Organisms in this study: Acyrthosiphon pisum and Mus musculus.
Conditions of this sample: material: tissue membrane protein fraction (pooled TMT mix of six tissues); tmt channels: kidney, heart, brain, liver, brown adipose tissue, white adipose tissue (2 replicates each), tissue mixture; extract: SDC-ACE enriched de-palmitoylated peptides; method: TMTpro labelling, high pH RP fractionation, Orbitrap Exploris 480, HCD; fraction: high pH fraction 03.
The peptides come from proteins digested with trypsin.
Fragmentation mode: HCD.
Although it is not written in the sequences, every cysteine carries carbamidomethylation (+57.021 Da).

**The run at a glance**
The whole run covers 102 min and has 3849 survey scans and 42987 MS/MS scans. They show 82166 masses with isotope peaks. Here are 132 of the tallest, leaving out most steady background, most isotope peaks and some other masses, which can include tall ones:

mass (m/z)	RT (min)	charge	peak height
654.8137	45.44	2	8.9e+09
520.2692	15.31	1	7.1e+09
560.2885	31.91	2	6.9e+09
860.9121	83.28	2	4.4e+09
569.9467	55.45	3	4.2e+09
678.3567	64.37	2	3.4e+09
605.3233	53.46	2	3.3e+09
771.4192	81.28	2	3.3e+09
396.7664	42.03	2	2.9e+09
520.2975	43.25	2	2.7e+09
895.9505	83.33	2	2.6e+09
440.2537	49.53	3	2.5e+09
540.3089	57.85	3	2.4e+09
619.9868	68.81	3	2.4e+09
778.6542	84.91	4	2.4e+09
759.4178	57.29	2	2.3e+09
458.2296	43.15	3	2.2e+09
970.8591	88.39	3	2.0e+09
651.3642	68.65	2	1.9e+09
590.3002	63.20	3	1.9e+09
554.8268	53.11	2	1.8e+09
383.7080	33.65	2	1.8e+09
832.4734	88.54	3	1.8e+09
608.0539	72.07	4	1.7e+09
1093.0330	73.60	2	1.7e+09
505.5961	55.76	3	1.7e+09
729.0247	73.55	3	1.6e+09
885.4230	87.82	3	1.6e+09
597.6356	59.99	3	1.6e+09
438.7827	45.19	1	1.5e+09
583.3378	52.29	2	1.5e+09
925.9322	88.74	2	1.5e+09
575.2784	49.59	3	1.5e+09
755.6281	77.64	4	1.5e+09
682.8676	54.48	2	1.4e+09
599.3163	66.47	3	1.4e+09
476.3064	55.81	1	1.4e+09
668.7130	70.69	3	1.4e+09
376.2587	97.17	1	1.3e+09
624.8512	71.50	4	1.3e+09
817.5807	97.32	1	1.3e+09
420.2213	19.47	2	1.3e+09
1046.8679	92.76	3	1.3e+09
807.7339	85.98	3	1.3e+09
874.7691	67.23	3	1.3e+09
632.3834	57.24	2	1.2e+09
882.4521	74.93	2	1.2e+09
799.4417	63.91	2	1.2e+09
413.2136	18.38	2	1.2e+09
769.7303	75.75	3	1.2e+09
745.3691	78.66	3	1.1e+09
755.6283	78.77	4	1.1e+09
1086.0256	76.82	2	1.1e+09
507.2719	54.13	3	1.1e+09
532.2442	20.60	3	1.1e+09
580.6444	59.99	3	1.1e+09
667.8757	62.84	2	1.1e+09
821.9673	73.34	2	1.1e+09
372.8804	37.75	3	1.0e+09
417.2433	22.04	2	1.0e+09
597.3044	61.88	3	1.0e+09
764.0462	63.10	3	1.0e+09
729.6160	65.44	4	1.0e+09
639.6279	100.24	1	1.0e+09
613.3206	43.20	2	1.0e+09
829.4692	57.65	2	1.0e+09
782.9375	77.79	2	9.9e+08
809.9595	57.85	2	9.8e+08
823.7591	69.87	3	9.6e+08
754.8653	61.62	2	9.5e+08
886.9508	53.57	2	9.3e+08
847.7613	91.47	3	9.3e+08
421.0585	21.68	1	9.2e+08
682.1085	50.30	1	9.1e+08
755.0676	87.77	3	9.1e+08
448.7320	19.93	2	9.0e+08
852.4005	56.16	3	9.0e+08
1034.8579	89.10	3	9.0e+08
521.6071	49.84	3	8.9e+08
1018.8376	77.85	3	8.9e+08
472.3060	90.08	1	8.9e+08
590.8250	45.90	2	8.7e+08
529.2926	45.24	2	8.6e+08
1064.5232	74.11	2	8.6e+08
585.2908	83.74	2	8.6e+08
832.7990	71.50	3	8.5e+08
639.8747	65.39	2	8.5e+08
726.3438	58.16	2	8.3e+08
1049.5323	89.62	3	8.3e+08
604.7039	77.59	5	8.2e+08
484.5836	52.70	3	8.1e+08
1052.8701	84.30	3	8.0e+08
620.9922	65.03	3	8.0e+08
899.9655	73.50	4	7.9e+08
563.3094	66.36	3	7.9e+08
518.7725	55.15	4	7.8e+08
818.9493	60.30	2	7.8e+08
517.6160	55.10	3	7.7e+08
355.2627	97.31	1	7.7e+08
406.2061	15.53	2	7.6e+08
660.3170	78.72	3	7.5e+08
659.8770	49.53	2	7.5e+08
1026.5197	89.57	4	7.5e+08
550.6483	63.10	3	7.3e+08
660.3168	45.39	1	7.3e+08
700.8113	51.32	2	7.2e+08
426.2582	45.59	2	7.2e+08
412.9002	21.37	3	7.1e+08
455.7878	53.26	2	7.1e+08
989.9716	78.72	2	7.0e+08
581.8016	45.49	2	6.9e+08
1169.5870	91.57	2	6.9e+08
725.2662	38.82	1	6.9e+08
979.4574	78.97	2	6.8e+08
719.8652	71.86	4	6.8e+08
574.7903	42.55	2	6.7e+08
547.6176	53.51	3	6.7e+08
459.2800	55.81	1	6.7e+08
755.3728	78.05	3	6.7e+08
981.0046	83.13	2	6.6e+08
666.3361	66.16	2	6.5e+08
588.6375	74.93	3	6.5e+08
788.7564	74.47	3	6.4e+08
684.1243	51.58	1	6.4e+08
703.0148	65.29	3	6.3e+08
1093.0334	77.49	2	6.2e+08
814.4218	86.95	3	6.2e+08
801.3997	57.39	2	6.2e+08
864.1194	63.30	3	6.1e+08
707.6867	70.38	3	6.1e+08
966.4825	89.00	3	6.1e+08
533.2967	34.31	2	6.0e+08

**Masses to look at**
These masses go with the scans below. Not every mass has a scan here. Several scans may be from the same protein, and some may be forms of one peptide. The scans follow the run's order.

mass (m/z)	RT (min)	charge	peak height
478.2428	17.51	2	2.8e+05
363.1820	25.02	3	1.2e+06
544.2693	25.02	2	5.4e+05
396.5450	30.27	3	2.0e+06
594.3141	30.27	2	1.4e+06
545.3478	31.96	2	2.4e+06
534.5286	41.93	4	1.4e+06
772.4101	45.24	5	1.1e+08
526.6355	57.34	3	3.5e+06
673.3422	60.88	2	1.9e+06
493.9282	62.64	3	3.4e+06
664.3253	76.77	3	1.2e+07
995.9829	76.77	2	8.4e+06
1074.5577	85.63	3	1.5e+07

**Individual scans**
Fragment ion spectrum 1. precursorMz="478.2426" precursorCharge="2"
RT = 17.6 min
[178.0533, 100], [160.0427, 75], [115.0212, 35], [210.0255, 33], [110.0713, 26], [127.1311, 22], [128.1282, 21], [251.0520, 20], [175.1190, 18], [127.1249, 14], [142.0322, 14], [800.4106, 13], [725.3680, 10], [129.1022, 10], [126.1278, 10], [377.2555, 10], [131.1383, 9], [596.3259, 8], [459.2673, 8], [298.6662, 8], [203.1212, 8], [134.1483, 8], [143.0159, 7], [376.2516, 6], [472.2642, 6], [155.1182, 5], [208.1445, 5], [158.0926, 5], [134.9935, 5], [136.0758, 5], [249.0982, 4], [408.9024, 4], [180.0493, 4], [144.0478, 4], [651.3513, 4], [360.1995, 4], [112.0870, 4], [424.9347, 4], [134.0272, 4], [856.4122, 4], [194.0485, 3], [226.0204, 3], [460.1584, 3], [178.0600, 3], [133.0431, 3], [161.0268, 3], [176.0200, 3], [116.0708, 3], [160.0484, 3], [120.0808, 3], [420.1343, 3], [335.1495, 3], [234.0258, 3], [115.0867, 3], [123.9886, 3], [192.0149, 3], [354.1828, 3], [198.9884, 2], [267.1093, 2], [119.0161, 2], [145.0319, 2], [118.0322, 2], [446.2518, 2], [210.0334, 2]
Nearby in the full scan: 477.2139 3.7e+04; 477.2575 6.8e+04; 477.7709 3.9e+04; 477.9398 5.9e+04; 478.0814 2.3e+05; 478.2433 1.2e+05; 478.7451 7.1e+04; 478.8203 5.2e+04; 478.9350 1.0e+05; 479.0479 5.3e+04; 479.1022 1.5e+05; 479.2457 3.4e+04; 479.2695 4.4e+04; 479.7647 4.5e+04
Leading candidate: VMEHVQGR (prob. 95%)
Interpreted peaks: 110.0713 = imm H; 112.0870 = imm R-NH3; 158.0926 = y1-NH3; 175.1190 = y1; 203.1212 = a2; 298.6662 = y5^2; 354.1828 = y6-H2O^2; 360.1995 = y3; 459.2673 = y4; 596.3259 = y5; 725.3680 = y6; 856.4122 = y7

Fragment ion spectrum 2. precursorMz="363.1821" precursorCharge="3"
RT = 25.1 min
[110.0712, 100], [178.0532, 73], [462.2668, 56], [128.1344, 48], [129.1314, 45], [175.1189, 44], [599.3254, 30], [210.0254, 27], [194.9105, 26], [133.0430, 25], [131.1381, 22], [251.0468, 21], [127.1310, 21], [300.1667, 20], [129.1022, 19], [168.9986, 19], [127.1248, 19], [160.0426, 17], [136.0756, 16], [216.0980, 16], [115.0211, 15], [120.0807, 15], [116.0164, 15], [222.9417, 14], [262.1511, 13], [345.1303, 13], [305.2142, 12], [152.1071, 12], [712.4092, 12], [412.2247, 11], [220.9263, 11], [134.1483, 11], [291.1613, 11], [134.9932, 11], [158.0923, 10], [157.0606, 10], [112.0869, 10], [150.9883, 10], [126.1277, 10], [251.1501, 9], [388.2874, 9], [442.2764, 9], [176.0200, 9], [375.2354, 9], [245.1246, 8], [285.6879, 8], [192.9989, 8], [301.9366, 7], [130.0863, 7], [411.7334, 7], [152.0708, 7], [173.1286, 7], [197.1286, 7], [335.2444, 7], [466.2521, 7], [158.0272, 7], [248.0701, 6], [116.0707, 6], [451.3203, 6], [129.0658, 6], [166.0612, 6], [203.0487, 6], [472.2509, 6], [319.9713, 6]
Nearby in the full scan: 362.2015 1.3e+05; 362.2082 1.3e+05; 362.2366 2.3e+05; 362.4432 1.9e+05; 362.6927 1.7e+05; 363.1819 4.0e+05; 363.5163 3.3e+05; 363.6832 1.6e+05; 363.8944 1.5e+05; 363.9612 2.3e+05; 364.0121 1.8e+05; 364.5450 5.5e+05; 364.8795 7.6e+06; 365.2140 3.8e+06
Leading candidate: CSQLHSLSR (prob. 99%)
Interpreted peaks: 110.0712 = imm H; 112.0869 = imm R-NH3; 133.0430 = a1; 158.0923 = y1-NH3; 175.1189 = y1; 245.1246 = y2-NH3; 248.0701 = b2; 262.1511 = y2; 291.1613 = y5-H2O^2; 300.1667 = y5^2; 375.2354 = y3; 411.7334 = y7-H2O^2; 412.2247 = y7-NH3^2; 462.2668 = y4; 599.3254 = y5; 712.4092 = y6

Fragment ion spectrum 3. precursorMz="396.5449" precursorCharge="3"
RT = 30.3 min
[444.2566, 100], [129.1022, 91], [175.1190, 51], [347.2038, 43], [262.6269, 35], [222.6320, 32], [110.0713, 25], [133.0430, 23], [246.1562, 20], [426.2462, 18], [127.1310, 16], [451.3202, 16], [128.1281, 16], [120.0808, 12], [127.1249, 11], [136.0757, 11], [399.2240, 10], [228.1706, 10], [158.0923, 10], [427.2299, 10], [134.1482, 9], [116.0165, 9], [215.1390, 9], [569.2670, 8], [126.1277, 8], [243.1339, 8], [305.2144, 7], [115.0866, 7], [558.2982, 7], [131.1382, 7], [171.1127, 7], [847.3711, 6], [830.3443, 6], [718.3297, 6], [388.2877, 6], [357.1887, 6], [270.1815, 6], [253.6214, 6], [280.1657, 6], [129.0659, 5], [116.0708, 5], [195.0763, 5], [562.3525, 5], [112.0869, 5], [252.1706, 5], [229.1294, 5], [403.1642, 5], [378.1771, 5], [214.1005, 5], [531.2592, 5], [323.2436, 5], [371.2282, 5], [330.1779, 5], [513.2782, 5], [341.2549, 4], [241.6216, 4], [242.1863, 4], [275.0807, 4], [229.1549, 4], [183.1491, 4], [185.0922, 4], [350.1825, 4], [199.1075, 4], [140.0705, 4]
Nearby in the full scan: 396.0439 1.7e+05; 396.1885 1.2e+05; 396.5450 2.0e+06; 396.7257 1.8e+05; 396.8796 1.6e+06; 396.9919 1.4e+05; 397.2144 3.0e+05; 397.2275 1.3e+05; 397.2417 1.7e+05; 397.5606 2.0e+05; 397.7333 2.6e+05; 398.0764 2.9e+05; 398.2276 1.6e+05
Leading candidate: VKLECNPTAR (prob. 99%)
Interpreted peaks: 112.0869 = imm R-NH3; 133.0430 = imm C(cam); 158.0923 = y1-NH3; 171.1127 = int PT-CO; 175.1190 = y1; 199.1075 = int PT; 215.1390 = int LE-CO; 222.6320 = y4^2; 228.1706 = b2; 229.1294 = y2-NH3; 242.1863 = int KL; 243.1339 = int LE; 246.1562 = y2; 275.0807 = int CN; 323.2436 = b3-H2O; 330.1779 = y3-NH3; 341.2549 = b3; 347.2038 = y3; 371.2282 = int KLE; 403.1642 = int LEC; 426.2462 = y4-H2O; 427.2299 = y4-NH3; 444.2566 = y4; 531.2592 = int KLEC; 558.2982 = y5; 718.3297 = y6; 830.3443 = y7-NH3; 847.3711 = y7

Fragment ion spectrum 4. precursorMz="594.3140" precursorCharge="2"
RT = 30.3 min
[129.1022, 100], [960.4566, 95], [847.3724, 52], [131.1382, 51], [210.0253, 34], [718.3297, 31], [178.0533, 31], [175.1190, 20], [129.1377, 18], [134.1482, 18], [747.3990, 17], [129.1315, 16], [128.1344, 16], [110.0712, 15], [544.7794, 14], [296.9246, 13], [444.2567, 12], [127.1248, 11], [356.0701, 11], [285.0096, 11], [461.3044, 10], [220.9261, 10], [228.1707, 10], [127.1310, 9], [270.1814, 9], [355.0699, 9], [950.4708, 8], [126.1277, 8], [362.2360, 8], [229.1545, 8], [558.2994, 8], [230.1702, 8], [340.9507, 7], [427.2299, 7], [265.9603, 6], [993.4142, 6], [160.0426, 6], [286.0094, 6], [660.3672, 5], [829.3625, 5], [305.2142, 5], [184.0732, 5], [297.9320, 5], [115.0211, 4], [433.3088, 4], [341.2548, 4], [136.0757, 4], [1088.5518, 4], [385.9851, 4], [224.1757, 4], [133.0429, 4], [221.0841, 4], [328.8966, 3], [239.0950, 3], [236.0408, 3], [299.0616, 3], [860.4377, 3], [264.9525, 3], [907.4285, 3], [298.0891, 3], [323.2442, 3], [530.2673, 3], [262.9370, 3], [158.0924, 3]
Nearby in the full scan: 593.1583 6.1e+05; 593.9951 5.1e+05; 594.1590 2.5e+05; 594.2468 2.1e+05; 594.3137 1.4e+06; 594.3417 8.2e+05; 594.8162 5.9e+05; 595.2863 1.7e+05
The same neutral mass as scan 3, in a different charge state and at about the same time. Recurring here: scan 3's b2, b3, y1, y4, y5, y6 and y7.
Leading candidate: VKLECNPTAR (prob. 99%)
Interpreted peaks: 133.0429 = imm C(cam); 158.0924 = y1-NH3; 175.1190 = y1; 228.1707 = b2; 323.2442 = b3-H2O; 341.2548 = b3; 427.2299 = y4-NH3; 444.2567 = y4; 544.7794 = y9^2; 558.2994 = y5; 718.3297 = y6; 829.3625 = y7-H2O; 847.3724 = y7; 960.4566 = y8; 1088.5518 = y9

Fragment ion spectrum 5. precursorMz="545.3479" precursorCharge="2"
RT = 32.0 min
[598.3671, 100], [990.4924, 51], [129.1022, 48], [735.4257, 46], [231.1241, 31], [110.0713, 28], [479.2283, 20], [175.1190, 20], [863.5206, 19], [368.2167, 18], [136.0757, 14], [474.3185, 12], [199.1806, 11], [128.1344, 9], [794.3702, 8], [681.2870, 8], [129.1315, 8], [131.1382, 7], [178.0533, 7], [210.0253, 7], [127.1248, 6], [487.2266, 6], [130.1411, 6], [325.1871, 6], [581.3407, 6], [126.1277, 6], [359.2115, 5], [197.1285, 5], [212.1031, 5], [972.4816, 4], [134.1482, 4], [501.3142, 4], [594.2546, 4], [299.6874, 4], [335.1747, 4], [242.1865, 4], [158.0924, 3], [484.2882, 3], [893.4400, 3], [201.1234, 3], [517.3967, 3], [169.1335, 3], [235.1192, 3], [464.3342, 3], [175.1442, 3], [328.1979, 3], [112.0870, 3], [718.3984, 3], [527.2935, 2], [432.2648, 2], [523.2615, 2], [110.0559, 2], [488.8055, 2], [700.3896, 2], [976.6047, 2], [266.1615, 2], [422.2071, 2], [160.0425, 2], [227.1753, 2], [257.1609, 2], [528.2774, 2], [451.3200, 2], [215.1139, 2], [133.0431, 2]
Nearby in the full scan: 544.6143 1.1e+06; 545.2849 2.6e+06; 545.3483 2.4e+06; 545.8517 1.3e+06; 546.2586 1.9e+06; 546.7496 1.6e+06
Leading candidate: LLKHPNIVR (prob. 99%)
Interpreted peaks: 110.0713 = imm H; 112.0870 = imm R-NH3; 158.0924 = y1-NH3; 175.1190 = y1; 199.1806 = a2; 212.1031 = int PN; 227.1753 = b2; 235.1192 = int HP; 242.1865 = int LK; 257.1609 = y2-NH3; 266.1615 = int KH; 299.6874 = y5^2; 325.1871 = int PNI; 368.2167 = y6^2; 432.2648 = y7^2; 474.3185 = b4-H2O; 484.2882 = y4-NH3; 488.8055 = y8^2; 501.3142 = y4; 581.3407 = y5-NH3; 598.3671 = y5; 718.3984 = y6-NH3; 735.4257 = y6; 863.5206 = y7; 976.6047 = y8

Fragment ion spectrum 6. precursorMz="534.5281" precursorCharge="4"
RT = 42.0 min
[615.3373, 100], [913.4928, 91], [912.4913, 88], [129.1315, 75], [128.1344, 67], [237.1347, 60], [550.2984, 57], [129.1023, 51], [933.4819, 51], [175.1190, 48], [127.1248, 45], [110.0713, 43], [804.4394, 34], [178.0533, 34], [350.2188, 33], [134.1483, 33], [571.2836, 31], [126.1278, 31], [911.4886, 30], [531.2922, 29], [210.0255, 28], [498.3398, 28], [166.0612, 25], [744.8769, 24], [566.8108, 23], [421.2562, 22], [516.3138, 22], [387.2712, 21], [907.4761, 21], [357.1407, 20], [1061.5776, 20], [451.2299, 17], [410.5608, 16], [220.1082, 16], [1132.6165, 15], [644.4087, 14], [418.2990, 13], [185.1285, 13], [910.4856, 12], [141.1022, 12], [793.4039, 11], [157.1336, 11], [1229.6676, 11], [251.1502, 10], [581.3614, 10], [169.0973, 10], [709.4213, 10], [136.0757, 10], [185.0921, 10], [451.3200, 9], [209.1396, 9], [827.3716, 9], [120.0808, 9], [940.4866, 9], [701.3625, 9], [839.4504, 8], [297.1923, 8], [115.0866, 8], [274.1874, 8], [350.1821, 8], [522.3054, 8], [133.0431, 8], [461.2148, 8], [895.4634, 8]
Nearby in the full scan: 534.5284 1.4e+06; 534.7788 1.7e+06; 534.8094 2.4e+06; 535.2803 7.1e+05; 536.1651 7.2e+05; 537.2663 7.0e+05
Leading candidate: VHLAEPSGDPAKECKEIVR (prob. 99%)
Interpreted peaks: 110.0713 = imm H; 133.0431 = imm C(cam); 141.1022 = int PA-CO; 157.1336 = int LA-CO; 169.0973 = int PA; 175.1190 = y1; 185.0921 = int PS; 185.1285 = int LA; 209.1396 = a2; 237.1347 = b2; 251.1502 = int HL; 274.1874 = y2; 297.1923 = int PAK; 350.2188 = b3; 357.1407 = int PSGD; 387.2712 = y3; 410.5608 = y10^3; 421.2562 = b4; 451.2299 = int HLAE; 516.3138 = y4; 522.3054 = a5; 531.2922 = y8^2; 550.2984 = b5; 566.8108 = y9^2; 615.3373 = y10^2; 644.4087 = y5; 701.3625 = y12^2; 744.8769 = y13^2; 793.4039 = y14^2; 804.4394 = y6; 933.4819 = y7; 1061.5776 = y8; 1132.6165 = y9; 1229.6676 = y10

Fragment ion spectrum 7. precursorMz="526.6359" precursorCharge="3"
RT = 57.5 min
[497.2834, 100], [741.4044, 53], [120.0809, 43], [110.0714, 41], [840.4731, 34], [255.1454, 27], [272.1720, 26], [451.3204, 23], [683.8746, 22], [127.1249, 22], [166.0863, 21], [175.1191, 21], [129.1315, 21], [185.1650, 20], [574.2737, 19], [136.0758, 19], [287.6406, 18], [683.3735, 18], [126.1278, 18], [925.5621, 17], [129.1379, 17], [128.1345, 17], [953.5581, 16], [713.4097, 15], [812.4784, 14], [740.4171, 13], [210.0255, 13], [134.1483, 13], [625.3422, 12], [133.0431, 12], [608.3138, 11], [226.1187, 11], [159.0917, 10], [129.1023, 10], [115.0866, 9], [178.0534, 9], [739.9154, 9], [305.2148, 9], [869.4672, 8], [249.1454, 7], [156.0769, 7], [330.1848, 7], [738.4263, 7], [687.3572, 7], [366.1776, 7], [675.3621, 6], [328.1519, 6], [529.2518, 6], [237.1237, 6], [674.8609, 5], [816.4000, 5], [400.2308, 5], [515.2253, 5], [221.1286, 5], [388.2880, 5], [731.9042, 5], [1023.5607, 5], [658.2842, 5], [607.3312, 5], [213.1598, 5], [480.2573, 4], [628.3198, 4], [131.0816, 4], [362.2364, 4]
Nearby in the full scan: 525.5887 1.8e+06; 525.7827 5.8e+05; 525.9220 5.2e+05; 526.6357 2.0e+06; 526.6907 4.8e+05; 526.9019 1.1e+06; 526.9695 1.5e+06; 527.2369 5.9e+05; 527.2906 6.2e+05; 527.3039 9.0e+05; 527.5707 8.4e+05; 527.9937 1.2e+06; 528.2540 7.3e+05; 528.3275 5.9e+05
Leading candidate: VLWRGEVLQPQPR (prob. 99%)
Interpreted peaks: 159.0917 = imm W; 175.1191 = y1; 185.1650 = a2; 213.1598 = b2; 226.1187 = int QP; 249.1454 = y4^2; 255.1454 = y2-NH3; 272.1720 = y2; 400.2308 = y3; 480.2573 = y4-NH3; 497.2834 = y4; 529.2518 = int WRGE; 608.3138 = y5-NH3; 625.3422 = y5; 674.8609 = y11-NH3^2; 675.3621 = y11-NH3^2 13C; 683.3735 = y11^2; 683.8746 = y11^2 13C; 713.4097 = a6; 738.4263 = y6; 739.9154 = y12^2; 740.4171 = y12^2 13C; 741.4044 = b6; 812.4784 = a7; 840.4731 = b7; 925.5621 = a8; 953.5581 = b8; 1023.5607 = y9

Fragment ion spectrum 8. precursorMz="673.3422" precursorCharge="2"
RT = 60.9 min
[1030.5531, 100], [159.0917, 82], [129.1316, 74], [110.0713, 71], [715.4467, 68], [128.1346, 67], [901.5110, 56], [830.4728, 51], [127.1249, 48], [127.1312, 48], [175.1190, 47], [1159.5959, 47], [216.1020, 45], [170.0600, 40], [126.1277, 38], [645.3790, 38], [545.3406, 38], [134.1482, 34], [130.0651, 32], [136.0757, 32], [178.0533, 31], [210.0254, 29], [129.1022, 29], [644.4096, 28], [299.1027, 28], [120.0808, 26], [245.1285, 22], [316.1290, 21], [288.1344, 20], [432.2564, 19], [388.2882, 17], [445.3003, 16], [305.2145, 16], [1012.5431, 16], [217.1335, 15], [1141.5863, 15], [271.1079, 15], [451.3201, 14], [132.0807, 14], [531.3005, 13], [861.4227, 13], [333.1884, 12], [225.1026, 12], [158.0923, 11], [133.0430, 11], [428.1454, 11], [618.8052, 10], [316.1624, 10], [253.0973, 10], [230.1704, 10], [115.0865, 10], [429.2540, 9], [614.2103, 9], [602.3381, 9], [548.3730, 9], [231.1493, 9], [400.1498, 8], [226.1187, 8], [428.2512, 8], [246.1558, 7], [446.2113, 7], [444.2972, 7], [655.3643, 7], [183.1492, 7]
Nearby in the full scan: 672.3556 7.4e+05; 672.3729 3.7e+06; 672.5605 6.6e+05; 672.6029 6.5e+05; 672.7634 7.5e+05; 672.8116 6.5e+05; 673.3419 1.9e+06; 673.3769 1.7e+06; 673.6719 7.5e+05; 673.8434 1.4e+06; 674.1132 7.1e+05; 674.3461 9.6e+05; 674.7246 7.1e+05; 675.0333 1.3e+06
Leading candidate: WEEADAVIVSAR (prob. 99%)
Interpreted peaks: 158.0923 = y1-NH3; 159.0917 = imm W; 175.1190 = y1; 246.1558 = y2; 288.1344 = a2; 316.1290 = b2; 316.1624 = y3-NH3; 333.1884 = y3; 432.2564 = y4; 545.3406 = y5; 644.4096 = y6; 715.4467 = y7; 830.4728 = y8; 901.5110 = y9; 1012.5431 = y10-H2O; 1030.5531 = y10; 1141.5863 = y11-H2O; 1159.5959 = y11

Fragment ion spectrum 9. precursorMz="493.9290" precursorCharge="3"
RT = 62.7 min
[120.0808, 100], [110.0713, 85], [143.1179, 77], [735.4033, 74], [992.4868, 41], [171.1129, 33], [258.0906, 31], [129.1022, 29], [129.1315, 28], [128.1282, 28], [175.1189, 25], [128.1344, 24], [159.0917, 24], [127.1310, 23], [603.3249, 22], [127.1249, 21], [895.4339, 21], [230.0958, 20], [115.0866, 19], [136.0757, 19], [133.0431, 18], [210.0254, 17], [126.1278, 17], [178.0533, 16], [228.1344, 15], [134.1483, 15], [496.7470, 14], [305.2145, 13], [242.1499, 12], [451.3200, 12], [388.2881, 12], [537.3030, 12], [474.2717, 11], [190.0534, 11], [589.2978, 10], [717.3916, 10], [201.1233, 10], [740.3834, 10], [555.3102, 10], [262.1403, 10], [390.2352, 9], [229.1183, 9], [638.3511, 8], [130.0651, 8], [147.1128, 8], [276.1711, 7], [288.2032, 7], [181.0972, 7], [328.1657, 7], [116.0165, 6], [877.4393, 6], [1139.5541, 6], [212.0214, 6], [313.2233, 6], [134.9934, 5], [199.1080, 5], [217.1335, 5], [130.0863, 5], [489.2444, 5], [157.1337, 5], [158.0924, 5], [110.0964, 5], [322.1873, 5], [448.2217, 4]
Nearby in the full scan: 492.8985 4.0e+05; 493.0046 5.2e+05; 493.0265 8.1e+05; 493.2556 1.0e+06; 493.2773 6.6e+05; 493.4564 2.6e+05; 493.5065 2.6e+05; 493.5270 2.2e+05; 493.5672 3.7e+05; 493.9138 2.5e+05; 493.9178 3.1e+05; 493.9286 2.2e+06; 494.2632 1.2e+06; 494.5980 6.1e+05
Leading candidate: VAGIFPCPTFKDK (prob. 99%)
Interpreted peaks: 120.0808 = imm F; 129.1022 = y1-H2O; 130.0863 = y1-NH3; 133.0431 = imm C(cam); 143.1179 = a2; 147.1128 = y1; 171.1129 = b2; 228.1344 = b3; 242.1499 = int AGI; 262.1403 = y2; 390.2352 = y3; 448.2217 = y7^2; 474.2717 = int PTFK; 496.7470 = y8^2; 537.3030 = y4; 589.2978 = int PTFKD; 638.3511 = y5; 717.3916 = y6-H2O; 735.4033 = y6; 740.3834 = parent^2; 895.4339 = y7; 992.4868 = y8; 1139.5541 = y9

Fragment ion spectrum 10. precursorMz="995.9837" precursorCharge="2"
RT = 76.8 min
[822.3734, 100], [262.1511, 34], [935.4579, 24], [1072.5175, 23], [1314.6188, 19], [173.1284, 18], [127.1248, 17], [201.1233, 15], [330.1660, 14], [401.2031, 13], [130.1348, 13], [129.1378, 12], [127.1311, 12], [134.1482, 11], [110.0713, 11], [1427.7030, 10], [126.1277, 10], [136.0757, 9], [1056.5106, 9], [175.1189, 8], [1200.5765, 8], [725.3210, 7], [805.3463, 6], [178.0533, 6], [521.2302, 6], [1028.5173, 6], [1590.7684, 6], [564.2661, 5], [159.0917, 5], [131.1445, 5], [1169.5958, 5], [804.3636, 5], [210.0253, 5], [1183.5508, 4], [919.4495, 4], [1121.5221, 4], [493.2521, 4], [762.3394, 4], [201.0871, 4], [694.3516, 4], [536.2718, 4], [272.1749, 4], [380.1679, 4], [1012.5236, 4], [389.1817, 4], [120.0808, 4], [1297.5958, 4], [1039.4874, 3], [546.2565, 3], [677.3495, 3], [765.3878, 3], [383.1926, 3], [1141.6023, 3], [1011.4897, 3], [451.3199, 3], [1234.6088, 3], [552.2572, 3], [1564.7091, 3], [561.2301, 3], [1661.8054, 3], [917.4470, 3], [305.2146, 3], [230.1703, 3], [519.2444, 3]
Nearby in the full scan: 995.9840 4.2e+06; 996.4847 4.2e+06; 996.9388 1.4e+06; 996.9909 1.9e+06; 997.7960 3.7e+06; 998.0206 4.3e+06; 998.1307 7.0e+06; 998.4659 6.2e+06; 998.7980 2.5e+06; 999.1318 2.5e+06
Leading candidate: SLEAYLNQHLPGFGSDSR (prob. 99%)
Interpreted peaks: 110.0713 = imm H; 120.0808 = imm F; 136.0757 = imm Y; 173.1284 = a2; 175.1189 = y1; 201.0871 = int EA; 201.1233 = b2; 262.1511 = y2; 330.1660 = b3; 380.1679 = int NQH; 383.1926 = b4-H2O; 401.2031 = b4; 493.2521 = int LNQH; 521.2302 = y5; 536.2718 = a5; 546.2565 = b5-H2O; 561.2301 = int PGFGSD; 564.2661 = b5; 677.3495 = b6; 725.3210 = y7; 804.3636 = y8-H2O; 805.3463 = y8-NH3; 822.3734 = y8; 917.4470 = y9-H2O; 919.4495 = b8; 935.4579 = y9; 1028.5173 = a9; 1039.4874 = b9-NH3; 1056.5106 = b9; 1072.5175 = y10; 1141.6023 = a10; 1169.5958 = b10; 1183.5508 = y11-NH3; 1200.5765 = y11; 1297.5958 = y12-NH3; 1314.6188 = y12; 1427.7030 = y13; 1590.7684 = y14; 1661.8054 = y15

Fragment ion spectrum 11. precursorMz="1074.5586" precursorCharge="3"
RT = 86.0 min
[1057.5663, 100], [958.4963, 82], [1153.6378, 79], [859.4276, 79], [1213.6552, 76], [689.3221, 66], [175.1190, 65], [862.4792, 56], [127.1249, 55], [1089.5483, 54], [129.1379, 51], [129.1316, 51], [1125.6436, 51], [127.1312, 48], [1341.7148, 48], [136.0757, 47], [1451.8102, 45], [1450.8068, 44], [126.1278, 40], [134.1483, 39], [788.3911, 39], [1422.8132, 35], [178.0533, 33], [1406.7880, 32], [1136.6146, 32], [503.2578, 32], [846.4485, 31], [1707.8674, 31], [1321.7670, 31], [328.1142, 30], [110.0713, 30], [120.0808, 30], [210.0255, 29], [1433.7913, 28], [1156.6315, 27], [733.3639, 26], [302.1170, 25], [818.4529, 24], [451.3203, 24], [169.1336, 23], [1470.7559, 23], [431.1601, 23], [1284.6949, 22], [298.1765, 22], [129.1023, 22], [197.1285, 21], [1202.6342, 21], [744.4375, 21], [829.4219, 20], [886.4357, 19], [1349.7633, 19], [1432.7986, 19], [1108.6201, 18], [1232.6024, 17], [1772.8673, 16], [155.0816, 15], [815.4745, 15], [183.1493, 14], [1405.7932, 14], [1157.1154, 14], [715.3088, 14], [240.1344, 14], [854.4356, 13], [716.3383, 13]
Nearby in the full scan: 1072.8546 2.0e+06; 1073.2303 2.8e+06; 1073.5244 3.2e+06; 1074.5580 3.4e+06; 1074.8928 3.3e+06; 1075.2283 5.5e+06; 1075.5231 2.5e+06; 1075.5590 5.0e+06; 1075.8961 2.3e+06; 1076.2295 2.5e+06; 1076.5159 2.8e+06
Leading candidate: QGLYDRLPPLPVTPGM[Oxidation]EGAGVVVAVGEGVGDR (prob. 98%)
Interpreted peaks: 136.0757 = imm Y; 155.0816 = int PG; 169.1336 = int PV-CO; 175.1190 = y1; 197.1285 = int PV; 298.1765 = int PVT; 302.1170 = int PGM[Oxidation]; 431.1601 = int PGM[Oxidation]E; 503.2578 = y5; 689.3221 = y7; 716.3383 = b6-NH3; 733.3639 = b6; 788.3911 = y8; 818.4529 = a7; 829.4219 = b7-NH3; 846.4485 = b7; 854.4356 = y19-CH4SO^2; 859.4276 = y9; 886.4357 = y19^2; 958.4963 = y10; 1057.5663 = y11; 1125.6436 = a10; 1136.6146 = b10-NH3; 1153.6378 = b10; 1156.6315 = y12; 1213.6552 = y13; 1284.6949 = y14; 1321.7670 = a12; 1341.7148 = y15; 1349.7633 = b12; 1422.8132 = a13; 1432.7986 = b13-H2O; 1433.7913 = b13-NH3; 1450.8068 = b13; 1451.8102 = b13 13C; 1470.7559 = y16; 1707.8674 = y19-CH4SO

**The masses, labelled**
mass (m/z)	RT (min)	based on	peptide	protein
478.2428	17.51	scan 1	VMEHVQGR	Acad11
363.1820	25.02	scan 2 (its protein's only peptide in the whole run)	CSQLHSLSR	TCAIM (rests on one peptide)
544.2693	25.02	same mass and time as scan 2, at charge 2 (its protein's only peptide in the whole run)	CSQLHSLSR	TCAIM (rests on one peptide)
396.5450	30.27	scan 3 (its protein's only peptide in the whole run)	VKLECNPTAR	Rap1gap (rests on one peptide)
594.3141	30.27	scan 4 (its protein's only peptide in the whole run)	VKLECNPTAR	Rap1gap (rests on one peptide)
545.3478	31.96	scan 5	LLKHPNIVR	Camk2a (or a close relative)
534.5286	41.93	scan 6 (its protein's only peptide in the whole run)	VHLAEPSGDPAKECKEIVR	Phpt1 (rests on one peptide)
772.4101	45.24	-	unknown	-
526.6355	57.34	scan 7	VLWRGEVLQPQPR	Comtd1
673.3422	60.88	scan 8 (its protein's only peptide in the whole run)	WEEADAVIVSAR	Tlcd3b (rests on one peptide)
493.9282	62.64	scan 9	VAGIFPCPTFKDK	Clptm1
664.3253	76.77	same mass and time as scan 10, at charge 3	SLEAYLNQHLPGFGSDSR	Acad11
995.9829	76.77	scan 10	SLEAYLNQHLPGFGSDSR	Acad11
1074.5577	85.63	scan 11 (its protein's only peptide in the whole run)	QGLYDRLPPLPVTPGM[Oxidation]EGAGVVVAVGEGVGDR	Vat1 (rests on one peptide)

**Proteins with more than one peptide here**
- Scans 1 and 10: 2 peptides of Acyl-CoA dehydrogenase family member 11 (Acad11, Q80XL6). These scans cover residues 22-39 and 118-125 of its 779 residues.